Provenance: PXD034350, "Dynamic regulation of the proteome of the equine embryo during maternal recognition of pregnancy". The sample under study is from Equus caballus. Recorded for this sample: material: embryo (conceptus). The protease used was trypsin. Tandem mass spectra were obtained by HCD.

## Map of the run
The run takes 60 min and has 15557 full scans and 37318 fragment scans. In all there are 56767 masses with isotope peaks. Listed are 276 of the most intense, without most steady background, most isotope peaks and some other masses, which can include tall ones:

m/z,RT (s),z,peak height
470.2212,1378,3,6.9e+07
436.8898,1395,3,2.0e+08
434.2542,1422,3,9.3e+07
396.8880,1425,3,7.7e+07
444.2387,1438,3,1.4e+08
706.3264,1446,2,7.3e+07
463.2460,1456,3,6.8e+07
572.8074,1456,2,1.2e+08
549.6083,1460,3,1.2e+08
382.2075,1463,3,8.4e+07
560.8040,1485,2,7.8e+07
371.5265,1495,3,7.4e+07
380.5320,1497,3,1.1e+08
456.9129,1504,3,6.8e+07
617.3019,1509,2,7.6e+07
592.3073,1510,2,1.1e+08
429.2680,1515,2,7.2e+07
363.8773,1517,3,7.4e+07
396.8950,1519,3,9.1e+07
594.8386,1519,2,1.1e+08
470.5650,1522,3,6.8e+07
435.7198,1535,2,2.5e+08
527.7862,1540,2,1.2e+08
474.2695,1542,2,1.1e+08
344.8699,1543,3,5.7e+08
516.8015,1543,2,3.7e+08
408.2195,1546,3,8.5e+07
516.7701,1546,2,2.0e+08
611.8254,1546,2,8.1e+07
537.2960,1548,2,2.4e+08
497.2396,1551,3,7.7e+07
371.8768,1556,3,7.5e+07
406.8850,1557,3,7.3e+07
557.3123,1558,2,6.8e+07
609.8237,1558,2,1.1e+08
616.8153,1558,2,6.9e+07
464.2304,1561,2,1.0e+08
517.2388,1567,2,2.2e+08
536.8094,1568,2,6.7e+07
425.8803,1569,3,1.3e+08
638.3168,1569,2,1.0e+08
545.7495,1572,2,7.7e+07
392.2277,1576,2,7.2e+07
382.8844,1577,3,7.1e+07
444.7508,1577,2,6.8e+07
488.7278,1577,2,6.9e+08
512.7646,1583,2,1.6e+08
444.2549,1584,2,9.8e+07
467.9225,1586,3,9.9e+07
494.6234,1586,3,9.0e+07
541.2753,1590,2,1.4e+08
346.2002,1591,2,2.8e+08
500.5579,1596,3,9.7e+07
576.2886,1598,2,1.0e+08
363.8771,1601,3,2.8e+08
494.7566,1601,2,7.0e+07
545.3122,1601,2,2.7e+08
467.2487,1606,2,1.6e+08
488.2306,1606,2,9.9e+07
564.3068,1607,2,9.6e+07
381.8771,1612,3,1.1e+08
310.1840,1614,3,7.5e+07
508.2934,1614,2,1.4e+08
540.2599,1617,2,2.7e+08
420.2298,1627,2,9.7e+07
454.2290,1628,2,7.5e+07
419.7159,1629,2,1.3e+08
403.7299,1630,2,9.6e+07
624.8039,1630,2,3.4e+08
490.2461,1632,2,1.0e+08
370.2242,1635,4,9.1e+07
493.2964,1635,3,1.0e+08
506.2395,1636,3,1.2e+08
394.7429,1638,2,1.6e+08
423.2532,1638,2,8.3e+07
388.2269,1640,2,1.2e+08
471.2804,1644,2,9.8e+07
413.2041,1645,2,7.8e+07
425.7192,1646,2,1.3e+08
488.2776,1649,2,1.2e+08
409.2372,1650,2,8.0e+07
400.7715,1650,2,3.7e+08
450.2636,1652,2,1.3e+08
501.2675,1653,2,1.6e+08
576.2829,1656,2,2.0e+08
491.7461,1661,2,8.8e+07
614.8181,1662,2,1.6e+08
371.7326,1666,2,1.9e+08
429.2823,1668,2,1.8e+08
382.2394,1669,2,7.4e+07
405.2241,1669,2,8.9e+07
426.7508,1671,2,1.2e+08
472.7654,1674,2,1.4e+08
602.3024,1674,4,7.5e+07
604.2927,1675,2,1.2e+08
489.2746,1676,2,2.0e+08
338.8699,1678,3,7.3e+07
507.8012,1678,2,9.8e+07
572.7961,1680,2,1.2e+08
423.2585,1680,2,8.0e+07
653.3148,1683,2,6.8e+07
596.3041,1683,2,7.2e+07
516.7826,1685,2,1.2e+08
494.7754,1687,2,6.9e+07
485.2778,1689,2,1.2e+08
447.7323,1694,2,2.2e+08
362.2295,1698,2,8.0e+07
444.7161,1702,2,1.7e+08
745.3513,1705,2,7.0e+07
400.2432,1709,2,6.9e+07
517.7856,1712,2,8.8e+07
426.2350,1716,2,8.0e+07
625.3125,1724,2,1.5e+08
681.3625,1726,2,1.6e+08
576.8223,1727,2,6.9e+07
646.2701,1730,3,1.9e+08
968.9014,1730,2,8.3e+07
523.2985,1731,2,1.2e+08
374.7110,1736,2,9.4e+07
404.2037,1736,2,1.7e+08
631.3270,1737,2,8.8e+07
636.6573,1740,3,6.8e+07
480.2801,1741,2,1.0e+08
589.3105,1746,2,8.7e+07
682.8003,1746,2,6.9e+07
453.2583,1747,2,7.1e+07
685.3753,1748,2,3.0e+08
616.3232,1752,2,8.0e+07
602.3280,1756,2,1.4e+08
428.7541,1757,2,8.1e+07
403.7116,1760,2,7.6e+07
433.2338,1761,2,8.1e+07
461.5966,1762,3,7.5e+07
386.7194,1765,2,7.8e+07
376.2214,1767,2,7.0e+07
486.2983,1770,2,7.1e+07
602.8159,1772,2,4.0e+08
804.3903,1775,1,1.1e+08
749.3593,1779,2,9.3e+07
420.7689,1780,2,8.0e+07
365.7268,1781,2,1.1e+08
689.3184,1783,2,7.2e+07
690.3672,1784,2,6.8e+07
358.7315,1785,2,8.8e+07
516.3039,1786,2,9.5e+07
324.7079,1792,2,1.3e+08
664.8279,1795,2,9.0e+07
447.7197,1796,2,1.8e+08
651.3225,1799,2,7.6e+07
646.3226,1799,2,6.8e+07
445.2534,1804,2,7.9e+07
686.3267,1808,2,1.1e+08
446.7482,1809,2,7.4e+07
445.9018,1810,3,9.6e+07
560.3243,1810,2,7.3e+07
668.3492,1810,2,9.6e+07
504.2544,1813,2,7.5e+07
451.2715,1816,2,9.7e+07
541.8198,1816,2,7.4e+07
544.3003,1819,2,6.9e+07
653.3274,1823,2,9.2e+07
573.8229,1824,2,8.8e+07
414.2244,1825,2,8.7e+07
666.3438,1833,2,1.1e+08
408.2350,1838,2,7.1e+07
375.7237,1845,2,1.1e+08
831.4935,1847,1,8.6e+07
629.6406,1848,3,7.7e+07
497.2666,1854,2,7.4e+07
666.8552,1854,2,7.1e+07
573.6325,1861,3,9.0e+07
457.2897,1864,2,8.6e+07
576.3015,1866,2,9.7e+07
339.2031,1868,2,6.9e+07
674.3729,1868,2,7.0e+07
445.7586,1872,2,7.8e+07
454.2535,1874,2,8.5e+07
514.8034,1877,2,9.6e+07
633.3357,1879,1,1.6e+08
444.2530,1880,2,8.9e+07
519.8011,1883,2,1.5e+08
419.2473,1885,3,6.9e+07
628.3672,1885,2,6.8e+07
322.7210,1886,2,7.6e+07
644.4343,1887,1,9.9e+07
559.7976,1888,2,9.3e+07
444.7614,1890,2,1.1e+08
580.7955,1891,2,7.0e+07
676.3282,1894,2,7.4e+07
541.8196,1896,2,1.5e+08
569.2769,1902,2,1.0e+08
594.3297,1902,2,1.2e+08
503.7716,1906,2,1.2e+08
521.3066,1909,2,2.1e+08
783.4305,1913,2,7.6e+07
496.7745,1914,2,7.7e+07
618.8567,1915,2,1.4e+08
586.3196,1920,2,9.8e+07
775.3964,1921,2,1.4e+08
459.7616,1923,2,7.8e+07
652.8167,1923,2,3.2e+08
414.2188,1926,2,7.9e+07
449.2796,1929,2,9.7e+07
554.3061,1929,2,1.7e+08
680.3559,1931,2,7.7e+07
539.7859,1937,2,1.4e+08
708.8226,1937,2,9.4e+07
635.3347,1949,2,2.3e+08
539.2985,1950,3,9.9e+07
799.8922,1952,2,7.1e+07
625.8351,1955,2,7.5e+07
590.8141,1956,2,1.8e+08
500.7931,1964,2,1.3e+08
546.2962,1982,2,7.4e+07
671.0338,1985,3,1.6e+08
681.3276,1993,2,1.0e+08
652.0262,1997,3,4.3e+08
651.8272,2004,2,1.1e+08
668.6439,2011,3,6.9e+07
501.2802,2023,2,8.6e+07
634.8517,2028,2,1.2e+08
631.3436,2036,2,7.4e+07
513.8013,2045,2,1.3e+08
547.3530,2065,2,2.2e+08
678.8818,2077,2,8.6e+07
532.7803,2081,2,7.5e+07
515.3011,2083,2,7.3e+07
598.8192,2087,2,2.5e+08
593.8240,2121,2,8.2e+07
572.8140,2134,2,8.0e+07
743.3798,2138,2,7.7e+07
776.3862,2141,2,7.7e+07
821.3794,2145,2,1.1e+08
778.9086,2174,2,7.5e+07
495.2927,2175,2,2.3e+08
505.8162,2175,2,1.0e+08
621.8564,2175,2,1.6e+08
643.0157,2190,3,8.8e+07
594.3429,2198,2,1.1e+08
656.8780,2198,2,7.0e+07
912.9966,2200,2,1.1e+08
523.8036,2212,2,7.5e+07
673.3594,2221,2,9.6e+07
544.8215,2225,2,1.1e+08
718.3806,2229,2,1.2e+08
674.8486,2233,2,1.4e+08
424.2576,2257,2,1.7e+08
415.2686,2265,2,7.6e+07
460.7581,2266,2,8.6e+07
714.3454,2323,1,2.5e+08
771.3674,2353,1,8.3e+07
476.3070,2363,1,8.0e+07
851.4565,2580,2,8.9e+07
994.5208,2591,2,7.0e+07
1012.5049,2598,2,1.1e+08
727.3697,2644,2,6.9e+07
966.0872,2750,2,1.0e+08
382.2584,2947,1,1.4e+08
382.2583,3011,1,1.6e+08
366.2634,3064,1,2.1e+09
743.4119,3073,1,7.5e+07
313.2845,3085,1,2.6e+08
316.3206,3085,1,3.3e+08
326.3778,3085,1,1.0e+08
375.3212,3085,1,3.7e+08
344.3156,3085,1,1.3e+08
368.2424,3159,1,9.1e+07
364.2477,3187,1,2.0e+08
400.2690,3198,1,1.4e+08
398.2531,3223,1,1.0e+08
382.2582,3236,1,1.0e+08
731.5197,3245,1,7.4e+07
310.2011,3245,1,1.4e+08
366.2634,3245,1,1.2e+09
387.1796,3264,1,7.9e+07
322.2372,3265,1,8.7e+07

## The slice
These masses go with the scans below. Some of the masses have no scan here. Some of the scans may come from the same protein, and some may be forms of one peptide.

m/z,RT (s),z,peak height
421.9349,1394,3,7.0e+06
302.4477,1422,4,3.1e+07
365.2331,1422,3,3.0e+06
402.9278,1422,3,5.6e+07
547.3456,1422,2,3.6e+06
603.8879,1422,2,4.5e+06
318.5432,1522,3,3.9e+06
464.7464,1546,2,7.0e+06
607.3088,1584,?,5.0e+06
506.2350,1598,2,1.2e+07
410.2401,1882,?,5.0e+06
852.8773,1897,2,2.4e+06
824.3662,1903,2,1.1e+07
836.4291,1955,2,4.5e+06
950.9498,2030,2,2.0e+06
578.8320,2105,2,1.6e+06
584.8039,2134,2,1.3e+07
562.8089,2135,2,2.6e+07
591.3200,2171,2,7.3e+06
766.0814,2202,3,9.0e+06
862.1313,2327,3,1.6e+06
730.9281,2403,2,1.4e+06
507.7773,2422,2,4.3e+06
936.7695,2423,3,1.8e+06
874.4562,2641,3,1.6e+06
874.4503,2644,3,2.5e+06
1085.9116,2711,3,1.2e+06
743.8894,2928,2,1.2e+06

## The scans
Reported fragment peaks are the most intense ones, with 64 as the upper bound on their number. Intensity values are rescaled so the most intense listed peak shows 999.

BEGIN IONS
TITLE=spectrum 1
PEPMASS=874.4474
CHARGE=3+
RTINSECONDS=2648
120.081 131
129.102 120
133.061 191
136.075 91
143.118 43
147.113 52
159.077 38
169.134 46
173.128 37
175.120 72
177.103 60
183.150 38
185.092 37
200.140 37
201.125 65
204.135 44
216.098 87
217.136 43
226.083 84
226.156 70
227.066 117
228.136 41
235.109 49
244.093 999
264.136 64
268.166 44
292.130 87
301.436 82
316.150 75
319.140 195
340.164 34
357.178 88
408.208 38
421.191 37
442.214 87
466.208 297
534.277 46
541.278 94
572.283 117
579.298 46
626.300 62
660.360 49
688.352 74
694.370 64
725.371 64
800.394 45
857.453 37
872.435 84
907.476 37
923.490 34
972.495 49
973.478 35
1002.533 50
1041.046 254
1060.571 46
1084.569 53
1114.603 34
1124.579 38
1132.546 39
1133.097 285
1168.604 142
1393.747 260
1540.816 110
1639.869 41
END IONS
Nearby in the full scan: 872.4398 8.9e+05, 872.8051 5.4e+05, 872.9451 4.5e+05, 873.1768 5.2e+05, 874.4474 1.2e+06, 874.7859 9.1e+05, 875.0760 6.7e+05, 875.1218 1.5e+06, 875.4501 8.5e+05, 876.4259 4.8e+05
Peak assignments: no assignments
Rank 1: not identified

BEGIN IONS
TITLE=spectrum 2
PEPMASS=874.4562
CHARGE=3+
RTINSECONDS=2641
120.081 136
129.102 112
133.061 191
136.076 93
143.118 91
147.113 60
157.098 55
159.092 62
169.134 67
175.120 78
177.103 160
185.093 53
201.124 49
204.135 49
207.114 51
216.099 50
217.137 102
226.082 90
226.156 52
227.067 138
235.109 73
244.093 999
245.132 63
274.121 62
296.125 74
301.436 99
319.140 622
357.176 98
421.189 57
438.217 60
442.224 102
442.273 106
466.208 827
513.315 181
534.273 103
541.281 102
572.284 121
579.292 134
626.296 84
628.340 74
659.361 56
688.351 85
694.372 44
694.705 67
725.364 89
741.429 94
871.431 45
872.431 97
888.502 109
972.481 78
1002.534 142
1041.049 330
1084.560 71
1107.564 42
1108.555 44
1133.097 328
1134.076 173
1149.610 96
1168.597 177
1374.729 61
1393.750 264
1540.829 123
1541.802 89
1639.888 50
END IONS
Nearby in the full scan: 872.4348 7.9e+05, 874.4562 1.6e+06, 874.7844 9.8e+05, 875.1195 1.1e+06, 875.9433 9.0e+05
Peak assignments: no assignments
Rank 1: not identified

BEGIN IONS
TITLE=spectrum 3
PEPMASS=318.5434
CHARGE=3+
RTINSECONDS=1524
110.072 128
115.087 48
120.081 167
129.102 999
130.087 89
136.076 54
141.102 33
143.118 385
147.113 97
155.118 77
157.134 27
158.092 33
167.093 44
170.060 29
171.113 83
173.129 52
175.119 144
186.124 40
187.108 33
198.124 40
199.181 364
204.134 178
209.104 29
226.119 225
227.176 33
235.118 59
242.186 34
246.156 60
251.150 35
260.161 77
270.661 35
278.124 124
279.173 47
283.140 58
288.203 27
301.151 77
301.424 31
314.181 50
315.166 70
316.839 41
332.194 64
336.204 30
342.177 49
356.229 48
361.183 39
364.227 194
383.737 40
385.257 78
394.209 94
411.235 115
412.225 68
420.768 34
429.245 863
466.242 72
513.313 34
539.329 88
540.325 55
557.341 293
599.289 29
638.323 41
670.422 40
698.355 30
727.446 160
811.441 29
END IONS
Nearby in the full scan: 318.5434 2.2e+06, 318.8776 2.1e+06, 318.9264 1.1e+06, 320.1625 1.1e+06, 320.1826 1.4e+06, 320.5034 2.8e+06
Peak assignments: 147.113 y1, 204.134 y2, 332.194 y3, 429.245 y4, 557.341 y5, 279.173 y5^2, 670.422 y6, 727.446 y7, 364.227 y7^2, 420.768 y8^2, 227.176 b2, 129.102 y1-18, 130.087 y1-17, 186.124 y2-18, 187.108 y2-17, 314.181 y3-18, 315.166 y3-17, 411.235 y4-18, 270.661 y5-17^2, 199.181 a2, 283.140 int. PQG
Rank 1: IIGLKPQGK
Assignment confidence: confident
Other possibilities: none in contention

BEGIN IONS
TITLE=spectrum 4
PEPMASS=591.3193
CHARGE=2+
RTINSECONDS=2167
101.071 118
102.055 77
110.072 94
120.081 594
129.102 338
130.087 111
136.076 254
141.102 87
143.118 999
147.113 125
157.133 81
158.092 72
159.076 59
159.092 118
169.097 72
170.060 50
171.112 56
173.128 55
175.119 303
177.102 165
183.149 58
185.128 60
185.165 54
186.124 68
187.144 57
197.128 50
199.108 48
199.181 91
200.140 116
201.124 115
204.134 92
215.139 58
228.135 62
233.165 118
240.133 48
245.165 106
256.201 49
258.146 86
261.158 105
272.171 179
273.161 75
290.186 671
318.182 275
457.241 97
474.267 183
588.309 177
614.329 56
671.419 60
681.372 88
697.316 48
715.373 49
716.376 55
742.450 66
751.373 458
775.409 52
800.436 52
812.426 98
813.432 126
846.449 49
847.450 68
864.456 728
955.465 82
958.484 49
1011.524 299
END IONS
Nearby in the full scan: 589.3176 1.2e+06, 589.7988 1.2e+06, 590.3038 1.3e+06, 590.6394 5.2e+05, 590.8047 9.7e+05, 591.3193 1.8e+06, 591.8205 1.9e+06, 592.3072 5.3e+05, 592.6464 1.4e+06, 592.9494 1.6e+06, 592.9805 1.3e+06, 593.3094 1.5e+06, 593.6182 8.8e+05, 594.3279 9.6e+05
Peak assignments: 175.119 y1, 474.267 y4, 588.309 y5, 751.373 y6, 864.456 y7, 1011.524 y8, 171.112 b1, 318.182 b2, 158.092 y1-17, 457.241 y4-17, 846.449 y7-18, 143.118 a1, 290.186 a2, 199.108 int. PT, 233.165 int. FL-28, 261.158 int. FL, 120.081 immonium F, 136.076 immonium Y
Rank 1: [Carbamidomethyl]-LFLYNPTTR
Assignment confidence: fairly confident
Other possibilities: none in contention

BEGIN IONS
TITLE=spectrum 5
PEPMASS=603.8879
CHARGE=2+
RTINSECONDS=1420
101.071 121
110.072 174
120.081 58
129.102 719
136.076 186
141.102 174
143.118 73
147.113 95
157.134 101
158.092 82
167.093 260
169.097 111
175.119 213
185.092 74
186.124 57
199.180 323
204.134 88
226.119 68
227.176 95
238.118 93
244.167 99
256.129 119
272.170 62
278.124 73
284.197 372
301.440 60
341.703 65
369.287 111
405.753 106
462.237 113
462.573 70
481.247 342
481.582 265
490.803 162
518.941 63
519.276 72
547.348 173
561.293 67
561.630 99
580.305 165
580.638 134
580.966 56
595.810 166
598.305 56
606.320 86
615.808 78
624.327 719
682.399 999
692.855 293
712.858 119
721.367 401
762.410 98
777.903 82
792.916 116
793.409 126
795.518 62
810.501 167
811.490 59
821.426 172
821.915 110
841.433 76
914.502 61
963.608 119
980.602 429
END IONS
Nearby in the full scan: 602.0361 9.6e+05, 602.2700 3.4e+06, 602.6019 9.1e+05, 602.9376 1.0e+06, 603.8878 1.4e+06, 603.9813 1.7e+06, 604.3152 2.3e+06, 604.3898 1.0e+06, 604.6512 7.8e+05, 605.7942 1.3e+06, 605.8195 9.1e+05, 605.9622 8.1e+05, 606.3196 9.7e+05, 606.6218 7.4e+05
Against scan 3, this peptide measures about 253.15 Da heavier. Shared peaks include that scan's b2. Shifted by that mass, divided by the ion's charge: that scan's y4 to 682.399 (y6 here), y5 to 810.501 (y7 here), y5^2 to 405.753 (y7^2 here), y7 to 980.602 (y9 here), y7^2 to 490.803 (y9^2 here).
Peak assignments: 175.119 y1, 272.170 y2, 682.399 y6, 341.703 y6^2, 810.501 y7, 405.753 y7^2, 980.602 y9, 490.803 y9^2, 547.348 y10^2, 227.176 b2, 284.197 b3, 158.092 y1-17, 199.180 a2, 101.071 immonium Q
Rank 1: IIGLKPQGKPR
Assignment confidence: confident
Other possibilities: none in contention

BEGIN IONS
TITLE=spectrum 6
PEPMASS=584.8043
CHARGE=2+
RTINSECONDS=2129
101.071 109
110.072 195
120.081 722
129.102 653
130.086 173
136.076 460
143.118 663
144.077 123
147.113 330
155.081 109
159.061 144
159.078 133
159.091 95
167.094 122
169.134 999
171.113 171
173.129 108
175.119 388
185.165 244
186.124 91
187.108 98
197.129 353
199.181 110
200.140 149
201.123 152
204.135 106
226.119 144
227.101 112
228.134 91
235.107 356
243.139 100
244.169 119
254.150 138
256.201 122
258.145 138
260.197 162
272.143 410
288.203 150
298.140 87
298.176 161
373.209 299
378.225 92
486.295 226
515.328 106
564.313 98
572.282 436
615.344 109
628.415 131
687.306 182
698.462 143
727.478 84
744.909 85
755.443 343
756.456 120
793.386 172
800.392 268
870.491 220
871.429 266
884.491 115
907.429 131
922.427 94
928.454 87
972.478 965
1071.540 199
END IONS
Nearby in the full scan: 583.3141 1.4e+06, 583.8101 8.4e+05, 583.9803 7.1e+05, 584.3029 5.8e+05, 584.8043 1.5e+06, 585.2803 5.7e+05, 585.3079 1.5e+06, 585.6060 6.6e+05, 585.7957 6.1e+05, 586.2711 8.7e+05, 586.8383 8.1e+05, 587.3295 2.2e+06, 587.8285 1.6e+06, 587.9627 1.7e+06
Peak assignments: 175.119 y1, 572.282 y4, 687.306 y5, 800.392 y6, 871.429 y7, 972.478 y8, 1071.540 y9, 197.129 b2, 298.176 b3, 169.134 a2, 120.081 immonium F, 136.076 immonium Y
Rank 1: PVTALDYSFR
Assignment confidence: confident
Other possibilities: none in contention

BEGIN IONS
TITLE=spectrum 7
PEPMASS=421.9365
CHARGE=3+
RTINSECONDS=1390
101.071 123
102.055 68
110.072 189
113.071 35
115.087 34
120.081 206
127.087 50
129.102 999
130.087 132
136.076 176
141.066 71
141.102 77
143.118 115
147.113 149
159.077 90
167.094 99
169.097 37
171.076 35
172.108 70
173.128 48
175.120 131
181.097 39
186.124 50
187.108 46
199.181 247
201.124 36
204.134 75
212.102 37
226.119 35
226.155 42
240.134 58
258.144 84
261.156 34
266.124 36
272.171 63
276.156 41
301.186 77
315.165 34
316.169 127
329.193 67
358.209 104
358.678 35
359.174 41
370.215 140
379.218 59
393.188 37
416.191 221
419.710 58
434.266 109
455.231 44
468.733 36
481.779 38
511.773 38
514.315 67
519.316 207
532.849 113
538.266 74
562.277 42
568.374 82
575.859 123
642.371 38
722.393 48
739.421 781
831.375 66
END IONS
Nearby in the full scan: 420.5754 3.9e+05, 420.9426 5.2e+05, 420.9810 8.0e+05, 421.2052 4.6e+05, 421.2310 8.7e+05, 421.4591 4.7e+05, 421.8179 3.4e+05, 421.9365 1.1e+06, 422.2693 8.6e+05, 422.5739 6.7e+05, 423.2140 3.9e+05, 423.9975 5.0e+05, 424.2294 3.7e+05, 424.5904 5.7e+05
Against scan 5, the neutral mass is about 57.03 Da heavier. The peaks in common include that scan's y1 and y2. Moved by the same mass, divided by the ion's charge: scan 5's y6 to 739.421, y6^2 to 370.215, y7^2 to 434.266, y9^2 to 519.316, y10^2 to 575.859.
Peak assignments: 175.120 y1, 272.171 y2, 514.315 y4, 642.371 y5, 739.421 y6, 370.215 y6^2, 434.266 y7^2, 519.316 y9^2, 575.859 y10^2, 722.393 y6-17, 199.181 a2, 101.071 immonium Q
Rank 1: IIGLKPQGK[Carbamidomethyl]PR
Assignment confidence: leaning
Other possibilities: none in contention

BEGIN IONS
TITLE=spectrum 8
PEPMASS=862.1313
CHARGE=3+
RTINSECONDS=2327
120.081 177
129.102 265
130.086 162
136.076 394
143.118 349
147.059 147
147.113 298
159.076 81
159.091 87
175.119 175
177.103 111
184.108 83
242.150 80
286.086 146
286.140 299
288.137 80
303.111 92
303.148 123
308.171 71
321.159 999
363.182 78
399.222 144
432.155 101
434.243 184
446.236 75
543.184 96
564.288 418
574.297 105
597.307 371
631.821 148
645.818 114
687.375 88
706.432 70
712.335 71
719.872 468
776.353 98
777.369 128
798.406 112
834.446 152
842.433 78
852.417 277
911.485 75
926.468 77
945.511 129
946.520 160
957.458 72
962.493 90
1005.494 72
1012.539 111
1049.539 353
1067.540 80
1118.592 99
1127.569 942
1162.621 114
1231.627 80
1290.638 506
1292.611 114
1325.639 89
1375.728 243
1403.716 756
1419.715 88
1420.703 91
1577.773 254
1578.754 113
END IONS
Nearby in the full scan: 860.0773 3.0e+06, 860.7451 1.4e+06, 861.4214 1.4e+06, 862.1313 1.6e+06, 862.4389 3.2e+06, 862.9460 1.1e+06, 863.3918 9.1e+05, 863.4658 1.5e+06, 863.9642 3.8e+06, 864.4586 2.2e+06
Peak assignments: 147.113 y1, 719.872 b13^2, 1005.494 b18^2, 129.102 y1-18, 130.086 y1-17, 1012.539 y9-17, 1127.569 y10-17, 564.288 y10-17^2, 1420.703 y12-18, 798.406 b8-18, 911.485 b9-18, 120.081 immonium F
Rank 1: KGLSEDVSISKFFDDPMLLELAK picked at isotope +2
Assignment confidence: tentative
Other possibilities: VVAEARIHLNRSALESFLNTTDK (doubtful)
More than one peptide fits the precursor and some of the fragments.

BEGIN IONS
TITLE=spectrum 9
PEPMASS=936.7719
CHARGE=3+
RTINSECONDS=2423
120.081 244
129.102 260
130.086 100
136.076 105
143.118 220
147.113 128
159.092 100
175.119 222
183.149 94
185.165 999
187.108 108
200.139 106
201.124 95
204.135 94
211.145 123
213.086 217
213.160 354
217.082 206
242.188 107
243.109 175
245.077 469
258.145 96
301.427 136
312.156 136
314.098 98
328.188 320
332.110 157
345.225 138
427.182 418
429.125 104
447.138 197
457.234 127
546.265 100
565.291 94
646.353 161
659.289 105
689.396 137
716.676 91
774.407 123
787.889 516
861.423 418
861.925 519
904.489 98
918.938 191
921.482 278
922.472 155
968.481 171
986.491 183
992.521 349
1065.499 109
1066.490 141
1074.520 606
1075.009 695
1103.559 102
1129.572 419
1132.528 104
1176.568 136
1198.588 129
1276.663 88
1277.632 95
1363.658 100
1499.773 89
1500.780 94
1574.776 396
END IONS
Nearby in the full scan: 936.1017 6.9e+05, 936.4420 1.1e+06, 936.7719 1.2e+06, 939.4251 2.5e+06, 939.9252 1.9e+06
Peak assignments: 175.119 y1, 345.225 y3, 646.353 y6, 774.407 y7, 921.482 y8, 992.521 y9, 1129.572 y10, 565.291 y10^2, 1276.663 y11, 1574.776 y14, 787.889 y14^2, 861.423 y15^2, 918.938 y16^2, 968.481 y17^2, 1074.520 y19^2, 213.160 b2, 328.188 b3, 457.234 b4, 659.289 b6, 1065.499 y19-18^2, 185.165 a2, 213.086 int. DP, 217.082 int. ES, 245.077 int. DE, 312.156 int. PDV, 314.098 int. DES-18, 332.110 int. DES, 427.182 int. DPDV, 447.138 int. DESD, 120.081 immonium F, 861.925 y15^2 13C
Rank 1: LVDESDPDVDFPNSFHAFQTAEGIR picked at isotope +2
Assignment confidence: confident
Other possibilities: none in contention

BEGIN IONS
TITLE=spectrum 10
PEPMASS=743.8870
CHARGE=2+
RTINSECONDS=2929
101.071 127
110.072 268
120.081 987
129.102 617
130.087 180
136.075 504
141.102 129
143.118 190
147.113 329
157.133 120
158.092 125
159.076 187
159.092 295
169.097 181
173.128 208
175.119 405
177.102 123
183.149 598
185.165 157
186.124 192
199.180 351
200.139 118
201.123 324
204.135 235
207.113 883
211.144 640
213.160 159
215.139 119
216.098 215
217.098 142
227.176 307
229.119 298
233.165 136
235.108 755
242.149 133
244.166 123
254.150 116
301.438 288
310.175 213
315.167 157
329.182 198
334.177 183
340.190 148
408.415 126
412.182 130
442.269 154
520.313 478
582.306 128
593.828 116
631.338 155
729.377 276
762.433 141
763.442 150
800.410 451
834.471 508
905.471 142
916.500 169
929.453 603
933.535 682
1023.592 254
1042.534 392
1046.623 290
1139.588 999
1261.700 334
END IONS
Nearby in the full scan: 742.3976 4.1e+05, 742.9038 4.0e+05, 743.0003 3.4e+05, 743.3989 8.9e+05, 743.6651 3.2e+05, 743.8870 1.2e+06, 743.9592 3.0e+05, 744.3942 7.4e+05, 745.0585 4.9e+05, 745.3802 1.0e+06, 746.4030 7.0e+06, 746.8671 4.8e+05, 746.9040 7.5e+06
Peak assignments: 175.119 y1, 582.306 y4, 729.377 y5, 800.410 y6, 929.453 y7, 1042.534 y8, 1139.588 y9, 235.108 b2, 905.471 b8, 158.092 y1-17, 217.098 b2-18, 207.113 a2, 120.081 immonium F, 136.075 immonium Y
Rank 1: FSLPLEAFYMIR
Assignment confidence: fairly confident
Other possibilities: none in contention

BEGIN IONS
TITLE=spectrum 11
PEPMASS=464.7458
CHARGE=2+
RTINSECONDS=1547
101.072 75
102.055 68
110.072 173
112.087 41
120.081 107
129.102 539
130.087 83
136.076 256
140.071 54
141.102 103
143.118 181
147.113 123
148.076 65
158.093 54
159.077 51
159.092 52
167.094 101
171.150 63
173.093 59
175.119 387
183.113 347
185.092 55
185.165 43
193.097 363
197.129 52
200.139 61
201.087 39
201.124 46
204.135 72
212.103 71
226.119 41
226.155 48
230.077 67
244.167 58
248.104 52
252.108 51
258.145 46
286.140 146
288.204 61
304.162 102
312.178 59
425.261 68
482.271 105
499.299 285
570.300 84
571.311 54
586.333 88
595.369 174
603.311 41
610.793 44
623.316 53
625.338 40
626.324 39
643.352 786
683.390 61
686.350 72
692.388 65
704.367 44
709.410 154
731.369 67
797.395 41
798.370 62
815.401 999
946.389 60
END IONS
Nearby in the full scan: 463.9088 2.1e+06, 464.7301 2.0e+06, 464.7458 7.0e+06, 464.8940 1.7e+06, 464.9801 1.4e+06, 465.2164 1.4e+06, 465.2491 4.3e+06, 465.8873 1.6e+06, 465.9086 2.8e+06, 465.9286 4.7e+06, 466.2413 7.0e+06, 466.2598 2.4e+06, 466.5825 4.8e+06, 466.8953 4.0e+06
Peak assignments: 175.119 y1, 288.204 y2, 499.299 y4, 586.333 y5, 643.352 y6, 815.401 y7, 286.140 b2, 158.093 y1-17, 482.271 y4-17, 625.338 y6-18, 626.324 y6-17, 797.395 y7-18, 798.370 y7-17, 258.145 a2, 112.087 immonium R-17
Rank 1: ID[Carbamidomethyl]GSPNLR
Assignment confidence: fairly confident
Other possibilities: none in contention

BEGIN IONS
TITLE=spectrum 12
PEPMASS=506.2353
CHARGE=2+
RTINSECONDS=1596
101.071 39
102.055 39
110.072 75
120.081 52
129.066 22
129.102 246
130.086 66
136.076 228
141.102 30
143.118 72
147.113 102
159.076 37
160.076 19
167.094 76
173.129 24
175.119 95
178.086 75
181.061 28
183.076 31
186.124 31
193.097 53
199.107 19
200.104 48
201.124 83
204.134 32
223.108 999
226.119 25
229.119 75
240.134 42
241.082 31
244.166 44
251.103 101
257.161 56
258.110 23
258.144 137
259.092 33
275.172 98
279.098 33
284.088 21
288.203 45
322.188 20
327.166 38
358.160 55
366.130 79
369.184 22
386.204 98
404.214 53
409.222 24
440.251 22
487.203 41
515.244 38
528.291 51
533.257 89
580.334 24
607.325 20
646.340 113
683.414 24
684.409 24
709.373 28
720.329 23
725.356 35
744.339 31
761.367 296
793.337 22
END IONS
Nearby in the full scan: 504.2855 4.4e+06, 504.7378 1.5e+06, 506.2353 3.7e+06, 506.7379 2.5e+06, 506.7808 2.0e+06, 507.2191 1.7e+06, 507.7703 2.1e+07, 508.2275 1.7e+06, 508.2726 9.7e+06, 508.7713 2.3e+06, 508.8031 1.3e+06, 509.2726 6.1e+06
Peak assignments: 147.113 y1, 275.172 y2, 404.214 y3, 533.257 y4, 646.340 y5, 761.367 y6, 251.103 b2, 366.130 b3, 129.102 y1-18, 130.086 y1-17, 257.161 y2-18, 258.144 y2-17, 386.204 y3-18, 515.244 y4-18, 744.339 y6-17, 223.108 a2, 201.124 int. DL-28, 229.119 int. DL, 241.082 int. EE-18, 258.110 int. EQ, 259.092 int. EE, 279.098 int. YD, 358.160 int. DLE, 487.203 int. DLEE, 101.071 immonium Q, 102.055 immonium E, 136.076 immonium Y
Rank 1: SYDLEEQK
Assignment confidence: confident
Other possibilities: none in contention

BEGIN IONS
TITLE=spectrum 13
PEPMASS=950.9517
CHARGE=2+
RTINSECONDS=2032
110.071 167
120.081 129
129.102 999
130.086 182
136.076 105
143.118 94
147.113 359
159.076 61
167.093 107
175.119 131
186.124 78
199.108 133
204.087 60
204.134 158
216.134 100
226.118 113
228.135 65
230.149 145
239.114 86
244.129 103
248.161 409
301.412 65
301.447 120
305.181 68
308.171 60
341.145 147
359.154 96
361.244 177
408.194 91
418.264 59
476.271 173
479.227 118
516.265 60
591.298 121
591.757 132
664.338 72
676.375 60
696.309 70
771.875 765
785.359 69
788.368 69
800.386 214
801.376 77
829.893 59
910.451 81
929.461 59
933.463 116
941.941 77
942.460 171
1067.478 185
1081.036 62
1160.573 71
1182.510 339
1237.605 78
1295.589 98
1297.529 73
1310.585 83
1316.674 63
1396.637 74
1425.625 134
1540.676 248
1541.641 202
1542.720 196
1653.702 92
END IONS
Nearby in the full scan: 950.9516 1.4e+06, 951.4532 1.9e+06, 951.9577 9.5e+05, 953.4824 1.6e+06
Peak assignments: 147.113 y1, 248.161 y2, 361.244 y3, 476.271 y4, 591.298 y5, 910.451 y8, 771.875 y13^2, 244.129 b2, 359.154 b3, 1425.625 b12, 130.086 y1-17, 230.149 y2-18, 226.118 b2-18, 341.145 b3-18, 129.102 a1, 216.134 a2, 941.941 parent-18^2, 136.076 immonium Y
Rank 1: [Carbamidomethyl]-VSDPESYRGYVDDLTK
Assignment confidence: leaning
Other possibilities: none in contention

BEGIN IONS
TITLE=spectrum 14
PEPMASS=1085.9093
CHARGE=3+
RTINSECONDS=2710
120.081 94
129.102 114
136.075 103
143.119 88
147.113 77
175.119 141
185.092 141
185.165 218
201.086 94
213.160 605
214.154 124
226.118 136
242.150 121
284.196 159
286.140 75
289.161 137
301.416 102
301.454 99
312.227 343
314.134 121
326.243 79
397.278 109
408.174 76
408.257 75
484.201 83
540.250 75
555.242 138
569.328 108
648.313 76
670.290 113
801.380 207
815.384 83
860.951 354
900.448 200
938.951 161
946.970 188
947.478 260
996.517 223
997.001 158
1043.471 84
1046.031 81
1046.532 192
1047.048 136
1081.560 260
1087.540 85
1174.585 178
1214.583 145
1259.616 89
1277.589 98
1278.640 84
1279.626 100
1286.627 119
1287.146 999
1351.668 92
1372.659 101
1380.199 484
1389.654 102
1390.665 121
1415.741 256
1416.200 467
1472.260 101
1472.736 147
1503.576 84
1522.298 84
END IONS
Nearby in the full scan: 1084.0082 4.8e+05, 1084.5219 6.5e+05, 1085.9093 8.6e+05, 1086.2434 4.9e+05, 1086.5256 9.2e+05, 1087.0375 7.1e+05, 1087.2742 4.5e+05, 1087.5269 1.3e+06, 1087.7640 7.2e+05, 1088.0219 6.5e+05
Peak assignments: 175.119 y1, 860.951 y15^2, 946.970 y17^2, 996.517 y18^2, 1046.031 y19^2, 1081.560 y20^2, 1174.585 y21^2, 1287.146 y23^2, 1351.668 y24^2, 1380.199 y25^2, 1472.260 y27^2, 213.160 b2, 312.227 b3, 1259.616 y11-17, 1278.640 y23-17^2, 185.165 a2, 226.118 int. PQ, 242.150 int. LAG, 284.196 int. VLA, 326.243 int. LVL, 397.278 int. LVLA, 120.081 immonium F, 947.478 y17^2 13C, 1046.532 y19^2 13C
Rank 1: VLVLAGEPQWAVVGDTFPVGC[Carbamidomethyl]RPQASVVFR picked at isotope +1
Assignment confidence: fairly confident
Other possibilities: none in contention

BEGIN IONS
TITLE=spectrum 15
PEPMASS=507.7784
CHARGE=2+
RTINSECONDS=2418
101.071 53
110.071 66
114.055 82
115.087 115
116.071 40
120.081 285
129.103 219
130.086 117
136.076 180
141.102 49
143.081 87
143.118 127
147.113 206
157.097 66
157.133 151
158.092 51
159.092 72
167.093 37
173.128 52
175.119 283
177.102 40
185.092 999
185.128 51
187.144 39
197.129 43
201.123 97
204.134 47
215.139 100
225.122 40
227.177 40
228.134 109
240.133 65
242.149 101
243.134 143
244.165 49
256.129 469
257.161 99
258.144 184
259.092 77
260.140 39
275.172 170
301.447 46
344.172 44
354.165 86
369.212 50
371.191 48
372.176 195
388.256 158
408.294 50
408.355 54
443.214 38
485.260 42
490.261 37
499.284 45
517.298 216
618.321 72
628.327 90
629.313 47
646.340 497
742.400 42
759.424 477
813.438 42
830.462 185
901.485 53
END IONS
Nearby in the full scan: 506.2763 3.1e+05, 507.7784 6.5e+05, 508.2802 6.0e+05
Peak assignments: 147.113 y1, 275.172 y2, 388.256 y3, 517.298 y4, 646.340 y5, 759.424 y6, 830.462 y7, 114.055 b1, 185.092 b2, 256.129 b3, 369.212 b4, 129.103 y1-18, 130.086 y1-17, 257.161 y2-18, 258.144 y2-17, 499.284 y4-18, 628.327 y5-18, 629.313 y5-17, 742.400 y6-17, 813.438 y7-17, 157.097 a2, 228.134 a3, 115.087 int. AA-28, 143.081 int. AA, 157.133 int. AL-28, 185.128 int. AL, 215.139 int. LE-28, 225.122 int. LE-18, 242.149 int. LQ, 243.134 int. LE, 259.092 int. EE, 354.165 int. LEE-18, 371.191 int. ELQ, 372.176 int. LEE, 443.214 int. ALEE, 485.260 int. LEEL, 101.071 immonium Q
Rank 1: [Acetyl]-AAALEELQK
Assignment confidence: confident
Other possibilities: none in contention

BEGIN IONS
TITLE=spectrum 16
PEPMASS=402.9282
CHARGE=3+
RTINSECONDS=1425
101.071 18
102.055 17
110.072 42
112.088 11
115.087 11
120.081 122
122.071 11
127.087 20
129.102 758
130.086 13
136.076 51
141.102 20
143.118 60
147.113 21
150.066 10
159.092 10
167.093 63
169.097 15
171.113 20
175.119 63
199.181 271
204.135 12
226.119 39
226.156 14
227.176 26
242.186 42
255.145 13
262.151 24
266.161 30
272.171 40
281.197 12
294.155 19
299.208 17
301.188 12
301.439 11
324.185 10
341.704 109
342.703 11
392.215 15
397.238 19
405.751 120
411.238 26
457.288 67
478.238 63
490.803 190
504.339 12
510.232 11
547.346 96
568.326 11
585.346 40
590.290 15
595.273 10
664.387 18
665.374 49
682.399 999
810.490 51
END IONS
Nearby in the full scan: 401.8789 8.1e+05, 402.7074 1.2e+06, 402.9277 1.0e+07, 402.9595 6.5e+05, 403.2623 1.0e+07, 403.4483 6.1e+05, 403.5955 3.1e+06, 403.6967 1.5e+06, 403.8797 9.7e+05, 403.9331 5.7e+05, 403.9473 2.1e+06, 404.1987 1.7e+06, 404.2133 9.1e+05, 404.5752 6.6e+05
Same neutral mass as scan 5, at another charge and at about the same time. Recurring here: that scan's y1, y2, y6, y6^2, y7, y7^2, y9^2 and y10^2.
Peak assignments: 175.119 y1, 272.171 y2, 457.288 y4, 585.346 y5, 682.399 y6, 341.704 y6^2, 810.490 y7, 405.751 y7^2, 490.803 y9^2, 547.346 y10^2, 227.176 b2, 255.145 y2-17, 568.326 y5-17, 665.374 y6-17, 397.238 y7-17^2, 199.181 a2, 143.118 int. IG-28, 171.113 int. IG, 226.119 int. PQ, 226.156 int. KP, 242.186 int. LK, 299.208 int. GLK, 411.238 int. KPQG, 101.071 immonium Q, 112.088 immonium R-17
Rank 1: IIGLKPQGKPR
Assignment confidence: confident
Other possibilities: none in contention

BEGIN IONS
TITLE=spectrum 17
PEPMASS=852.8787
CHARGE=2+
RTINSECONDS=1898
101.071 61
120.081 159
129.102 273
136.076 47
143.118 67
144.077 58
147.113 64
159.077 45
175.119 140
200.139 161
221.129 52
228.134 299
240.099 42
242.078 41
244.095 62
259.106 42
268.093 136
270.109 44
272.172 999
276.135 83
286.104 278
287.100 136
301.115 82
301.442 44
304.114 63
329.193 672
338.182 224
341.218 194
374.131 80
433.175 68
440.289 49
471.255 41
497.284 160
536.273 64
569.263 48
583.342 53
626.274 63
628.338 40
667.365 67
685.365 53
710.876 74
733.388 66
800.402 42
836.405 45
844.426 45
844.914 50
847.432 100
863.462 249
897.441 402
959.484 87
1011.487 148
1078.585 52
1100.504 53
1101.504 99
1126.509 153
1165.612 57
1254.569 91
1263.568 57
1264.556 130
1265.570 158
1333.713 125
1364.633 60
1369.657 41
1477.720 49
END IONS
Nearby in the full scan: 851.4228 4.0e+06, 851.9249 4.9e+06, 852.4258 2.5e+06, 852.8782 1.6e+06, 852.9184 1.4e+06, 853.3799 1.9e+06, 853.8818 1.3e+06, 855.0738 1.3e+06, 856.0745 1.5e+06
Peak assignments: 175.119 y1, 272.172 y2, 685.365 y5, 897.441 y7, 1011.487 y8, 1126.509 y9, 1254.569 y10, 304.114 b3, 286.104 b3-18, 433.175 b4-18, 626.274 int. PDLQD[Carbamidomethyl], 101.071 immonium Q, 120.081 immonium F
Rank 1: DSTFQDNPDLQD[Carbamidomethyl]PR
Assignment confidence: tentative
Other possibilities: DSTFQDNPD[Carbamidomethyl]LQDPR (doubtful)
The doubt is over which residue is modified.

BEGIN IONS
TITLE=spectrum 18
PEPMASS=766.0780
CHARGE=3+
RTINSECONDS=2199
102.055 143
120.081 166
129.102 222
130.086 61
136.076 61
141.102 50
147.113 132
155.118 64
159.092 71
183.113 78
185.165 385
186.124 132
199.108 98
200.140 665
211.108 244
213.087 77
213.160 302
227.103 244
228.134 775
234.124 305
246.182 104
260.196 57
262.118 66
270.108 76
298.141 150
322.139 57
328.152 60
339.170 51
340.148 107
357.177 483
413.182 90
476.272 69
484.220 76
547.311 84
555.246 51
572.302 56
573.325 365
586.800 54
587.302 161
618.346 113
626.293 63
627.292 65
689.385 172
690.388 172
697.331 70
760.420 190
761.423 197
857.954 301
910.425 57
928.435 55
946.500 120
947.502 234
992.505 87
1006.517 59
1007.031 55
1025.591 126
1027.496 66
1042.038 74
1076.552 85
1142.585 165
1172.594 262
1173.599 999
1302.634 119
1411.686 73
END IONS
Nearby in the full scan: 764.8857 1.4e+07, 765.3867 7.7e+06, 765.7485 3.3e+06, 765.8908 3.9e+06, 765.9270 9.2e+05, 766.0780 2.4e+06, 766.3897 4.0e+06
Peak assignments: 147.113 y1, 246.182 y2, 476.272 y4, 573.325 y5, 857.954 y15^2, 992.505 y18^2, 1042.038 y19^2, 213.160 b2, 129.102 y1-18, 130.086 y1-17, 185.165 a2, 102.055 immonium E, 136.076 immonium Y
Rank 1: VIVGPDPSLVYRPDVDPETVK picked at isotope +1
Assignment confidence: fairly confident
Other possibilities: none in contention

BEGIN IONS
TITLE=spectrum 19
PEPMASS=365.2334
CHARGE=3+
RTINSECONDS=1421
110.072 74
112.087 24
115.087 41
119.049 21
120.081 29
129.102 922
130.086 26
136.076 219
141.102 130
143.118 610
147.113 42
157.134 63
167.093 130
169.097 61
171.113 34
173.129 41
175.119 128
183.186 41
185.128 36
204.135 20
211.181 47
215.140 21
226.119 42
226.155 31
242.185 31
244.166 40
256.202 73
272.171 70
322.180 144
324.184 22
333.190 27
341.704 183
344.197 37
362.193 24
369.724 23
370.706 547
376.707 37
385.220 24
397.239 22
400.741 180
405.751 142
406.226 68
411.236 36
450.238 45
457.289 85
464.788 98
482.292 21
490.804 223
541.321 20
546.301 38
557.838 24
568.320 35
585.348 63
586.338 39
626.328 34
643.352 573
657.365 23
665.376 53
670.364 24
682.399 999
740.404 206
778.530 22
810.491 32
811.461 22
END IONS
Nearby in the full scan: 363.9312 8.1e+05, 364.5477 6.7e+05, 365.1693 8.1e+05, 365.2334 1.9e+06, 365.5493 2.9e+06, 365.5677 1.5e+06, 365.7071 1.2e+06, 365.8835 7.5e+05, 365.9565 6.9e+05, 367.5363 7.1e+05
Against scan 5, the neutral mass is about 113.08 Da lighter. The two peak together, so the shorter may have broken off the longer in the ion source. Recurring here: scan 5's y1, y2, y6, y6^2, y7, y7^2 and y9^2. Moved by the same mass: scan 5's b3 to 171.113 (b2 here).
Peak assignments: 175.119 y1, 272.171 y2, 457.289 y4, 585.348 y5, 682.399 y6, 341.704 y6^2, 810.491 y7, 405.751 y7^2, 490.804 y9^2, 171.113 b2, 568.320 y5-17, 665.376 y6-17, 333.190 y6-17^2, 397.239 y7-17^2, 482.292 y9-17^2, 143.118 a2, 256.202 a3, 411.236 int. KPQG, 112.087 immonium R-17
Rank 1: IGLKPQGKPR
Assignment confidence: confident
Other possibilities: none in contention

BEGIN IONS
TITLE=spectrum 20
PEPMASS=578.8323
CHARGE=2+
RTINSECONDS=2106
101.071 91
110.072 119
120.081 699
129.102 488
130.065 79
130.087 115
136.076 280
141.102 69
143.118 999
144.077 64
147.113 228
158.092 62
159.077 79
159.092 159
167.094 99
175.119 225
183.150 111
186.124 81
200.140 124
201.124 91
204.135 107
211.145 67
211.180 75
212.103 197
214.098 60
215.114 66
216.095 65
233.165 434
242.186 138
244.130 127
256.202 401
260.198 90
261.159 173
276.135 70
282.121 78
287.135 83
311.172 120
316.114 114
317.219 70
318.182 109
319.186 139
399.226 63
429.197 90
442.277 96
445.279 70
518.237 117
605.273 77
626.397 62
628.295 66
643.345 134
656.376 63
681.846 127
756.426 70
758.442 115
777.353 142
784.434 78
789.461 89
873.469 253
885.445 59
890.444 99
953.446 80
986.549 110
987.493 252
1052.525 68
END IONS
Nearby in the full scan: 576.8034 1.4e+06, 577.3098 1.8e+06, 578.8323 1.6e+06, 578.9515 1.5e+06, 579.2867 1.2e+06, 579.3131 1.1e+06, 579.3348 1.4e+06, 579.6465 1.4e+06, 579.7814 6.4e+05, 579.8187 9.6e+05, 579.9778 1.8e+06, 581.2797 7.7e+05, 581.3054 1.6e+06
Peak assignments: 147.113 y1, 317.219 y3, 445.279 y4, 758.442 y7, 873.469 y8, 986.549 y9, 399.226 b3, 129.102 y1-18, 130.087 y1-17, 143.118 a1, 256.202 a2, 316.114 int. DEA, 429.197 int. LDEA, 101.071 immonium Q
Rank 1: [Carbamidomethyl]-LLDEAIQAVK
Assignment confidence: leaning
Other possibilities: none in contention

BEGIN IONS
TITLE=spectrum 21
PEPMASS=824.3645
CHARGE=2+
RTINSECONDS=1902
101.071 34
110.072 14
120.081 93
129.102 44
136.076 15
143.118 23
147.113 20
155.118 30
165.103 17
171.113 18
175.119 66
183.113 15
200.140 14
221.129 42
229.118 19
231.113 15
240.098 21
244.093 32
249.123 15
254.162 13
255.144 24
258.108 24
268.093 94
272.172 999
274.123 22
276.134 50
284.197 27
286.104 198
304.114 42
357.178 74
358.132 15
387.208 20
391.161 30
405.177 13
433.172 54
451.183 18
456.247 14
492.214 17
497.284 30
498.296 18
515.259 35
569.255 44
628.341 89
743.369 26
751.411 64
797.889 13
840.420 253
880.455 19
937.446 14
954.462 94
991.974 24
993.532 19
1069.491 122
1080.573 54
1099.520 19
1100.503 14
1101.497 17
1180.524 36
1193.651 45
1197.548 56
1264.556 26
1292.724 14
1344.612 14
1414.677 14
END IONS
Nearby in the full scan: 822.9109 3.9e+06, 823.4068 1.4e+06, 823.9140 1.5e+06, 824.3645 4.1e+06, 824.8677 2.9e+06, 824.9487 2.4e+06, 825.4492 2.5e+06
Peak assignments: 175.119 y1, 272.172 y2, 515.259 y4, 628.341 y5, 743.369 y6, 840.420 y7, 954.462 y8, 1069.491 y9, 1197.548 y10, 1344.612 y11, 304.114 b3, 451.183 b4, 254.162 y2-18, 255.144 y2-17, 937.446 y8-17, 1180.524 y10-17, 286.104 b3-18, 433.172 b4-18, 221.129 int. TF-28, 229.118 int. DL, 231.113 int. TF-18, 244.093 int. QD, 249.123 int. TF, 276.134 int. FQ, 357.178 int. DLQ, 391.161 int. FQD, 569.255 int. PDLQD, 101.071 immonium Q, 120.081 immonium F
Rank 1: DSTFQDNPDLQDPR
Assignment confidence: confident
Other possibilities: none in contention

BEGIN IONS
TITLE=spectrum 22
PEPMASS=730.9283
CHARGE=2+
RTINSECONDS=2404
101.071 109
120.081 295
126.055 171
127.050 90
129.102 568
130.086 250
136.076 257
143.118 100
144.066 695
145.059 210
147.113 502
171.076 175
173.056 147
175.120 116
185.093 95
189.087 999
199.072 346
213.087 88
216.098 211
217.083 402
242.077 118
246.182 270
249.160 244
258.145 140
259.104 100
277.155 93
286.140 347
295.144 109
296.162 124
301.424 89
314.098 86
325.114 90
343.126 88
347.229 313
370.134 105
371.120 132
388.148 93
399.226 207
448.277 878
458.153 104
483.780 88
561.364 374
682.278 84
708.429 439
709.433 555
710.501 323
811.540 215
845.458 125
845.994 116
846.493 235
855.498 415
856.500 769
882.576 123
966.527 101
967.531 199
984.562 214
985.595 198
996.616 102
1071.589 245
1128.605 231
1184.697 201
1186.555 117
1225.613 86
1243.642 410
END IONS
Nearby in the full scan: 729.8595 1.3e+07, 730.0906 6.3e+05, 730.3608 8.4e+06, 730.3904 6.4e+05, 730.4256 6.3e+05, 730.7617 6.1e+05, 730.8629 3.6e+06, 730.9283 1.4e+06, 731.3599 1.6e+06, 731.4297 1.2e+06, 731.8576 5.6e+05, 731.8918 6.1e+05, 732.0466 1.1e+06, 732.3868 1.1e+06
Peak assignments: 175.120 y1, 710.501 y6, 811.540 y7, 882.576 y8, 996.616 y9, 1184.697 y11, 277.155 b2, 249.160 a2, 136.076 immonium Y
Rank 1: LYSTNATPLVLLR
Assignment confidence: fairly confident
Other possibilities: none in contention

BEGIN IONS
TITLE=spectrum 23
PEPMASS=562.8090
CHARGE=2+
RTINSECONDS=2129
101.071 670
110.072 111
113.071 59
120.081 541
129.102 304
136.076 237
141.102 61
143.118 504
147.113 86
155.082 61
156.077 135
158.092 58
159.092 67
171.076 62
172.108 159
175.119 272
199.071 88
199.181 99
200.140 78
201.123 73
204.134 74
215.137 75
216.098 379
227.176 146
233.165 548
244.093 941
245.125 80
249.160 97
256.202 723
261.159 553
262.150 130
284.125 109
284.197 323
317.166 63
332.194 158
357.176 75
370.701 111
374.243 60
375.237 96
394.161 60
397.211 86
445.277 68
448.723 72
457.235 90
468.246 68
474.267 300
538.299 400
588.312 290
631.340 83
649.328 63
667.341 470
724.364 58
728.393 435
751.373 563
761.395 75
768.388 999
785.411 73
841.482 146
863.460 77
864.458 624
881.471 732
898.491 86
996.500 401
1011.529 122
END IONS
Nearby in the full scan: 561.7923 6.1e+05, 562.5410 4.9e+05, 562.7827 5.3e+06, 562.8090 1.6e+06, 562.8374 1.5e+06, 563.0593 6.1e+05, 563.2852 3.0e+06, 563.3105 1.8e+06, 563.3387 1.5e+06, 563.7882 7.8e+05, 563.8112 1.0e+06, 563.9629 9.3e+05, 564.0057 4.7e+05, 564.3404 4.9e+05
Relative to scan 4, this peptide measures about 57.02 Da lighter. Shared peaks include that scan's y1, y4, y5, y6, y7 and y8. Moved by the same mass: that scan's b2 to 261.159.
Peak assignments: 175.119 y1, 474.267 y4, 588.312 y5, 751.373 y6, 864.458 y7, 1011.529 y8, 261.159 b2, 374.243 b3, 158.092 y1-17, 457.235 y4-17, 233.165 a2, 120.081 immonium F, 136.076 immonium Y
Rank 1: LFLYNPTTR
Assignment confidence: confident
Other possibilities: none in contention

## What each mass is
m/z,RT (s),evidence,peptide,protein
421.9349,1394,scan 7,IIGLKPQGK[Carbamidomethyl]PR (uncertain),"Sodium/potassium-transporting ATPase subunit beta (A0A9R1SC67), if the peptide is right"
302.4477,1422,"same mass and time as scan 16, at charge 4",IIGLKPQGKPR,Sodium/potassium-transporting ATPase subunit beta (A0A9R1SC67)
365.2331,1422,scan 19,IGLKPQGKPR,Sodium/potassium-transporting ATPase subunit beta (A0A9R1SC67)
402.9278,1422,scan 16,IIGLKPQGKPR,Sodium/potassium-transporting ATPase subunit beta (A0A9R1SC67)
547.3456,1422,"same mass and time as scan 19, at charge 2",IGLKPQGKPR,Sodium/potassium-transporting ATPase subunit beta (A0A9R1SC67)
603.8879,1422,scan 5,IIGLKPQGKPR,Sodium/potassium-transporting ATPase subunit beta (A0A9R1SC67)
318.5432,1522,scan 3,IIGLKPQGK,Sodium/potassium-transporting ATPase subunit beta (A0A9R1SC67)
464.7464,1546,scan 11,ID[Carbamidomethyl]GSPNLR,Sodium/potassium-transporting ATPase subunit beta (A0A9R1SC67)
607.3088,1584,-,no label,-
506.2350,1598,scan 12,SYDLEEQK,Sodium/potassium-transporting ATPase subunit beta (A0A9R1SC67)
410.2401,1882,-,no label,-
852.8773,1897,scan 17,DSTFQDNPDLQD[Carbamidomethyl]PR (only a guess),"MIOX, if the peptide is right"
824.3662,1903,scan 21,DSTFQDNPDLQDPR,MIOX
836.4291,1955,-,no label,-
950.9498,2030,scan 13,[Carbamidomethyl]-VSDPESYRGYVDDLTK (uncertain),"Sodium/potassium-transporting ATPase subunit beta (A0A9R1SC67), if the peptide is right"
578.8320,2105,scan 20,[Carbamidomethyl]-LLDEAIQAVK (uncertain),"VPS35, if the peptide is right"
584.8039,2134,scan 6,PVTALDYSFR,Sodium/potassium-transporting ATPase subunit beta (A0A9R1SC67)
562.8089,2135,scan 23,LFLYNPTTR,Sodium/potassium-transporting ATPase subunit beta (A0A9R1SC67)
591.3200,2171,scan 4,[Carbamidomethyl]-LFLYNPTTR,Sodium/potassium-transporting ATPase subunit beta (A0A9R1SC67)
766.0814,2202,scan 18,VIVGPDPSLVYRPDVDPETVK picked at isotope +1,MIOX
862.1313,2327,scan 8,KGLSEDVSISKFFDDPMLLELAK picked at isotope +2 (only a guess),"EFTUD2, if the peptide is right"
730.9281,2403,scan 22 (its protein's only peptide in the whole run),LYSTNATPLVLLR,COQ6 (rests on one peptide)
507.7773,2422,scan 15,[Acetyl]-AAALEELQK,CACYBP
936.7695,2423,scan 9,LVDESDPDVDFPNSFHAFQTAEGIR picked at isotope +2,MIOX
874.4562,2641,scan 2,no label,-
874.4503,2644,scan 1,no label,-
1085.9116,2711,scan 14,VLVLAGEPQWAVVGDTFPVGC[Carbamidomethyl]RPQASVVFR picked at isotope +1,MIOX
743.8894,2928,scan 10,FSLPLEAFYMIR,MIOX

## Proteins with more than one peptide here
- Scans 3, 4, 5, 6, 11, 12, 16, 19 and 23: 7 peptides of Sodium/potassium-transporting ATPase subunit beta (A0A9R1SC67). These scans cover residues 18-26, 87-96, 116-123, 178-188 and 252-259 of its 279 residues. Scans 7 and 13 may belong here too.
- Scans 9, 10, 14, 18 and 21: 5 peptides of Inositol oxygenase (MIOX, F6VAM9). These scans cover residues 3-23, 83-107, 128-171 and 207-218 of its 285 residues. Scan 17 may belong here too.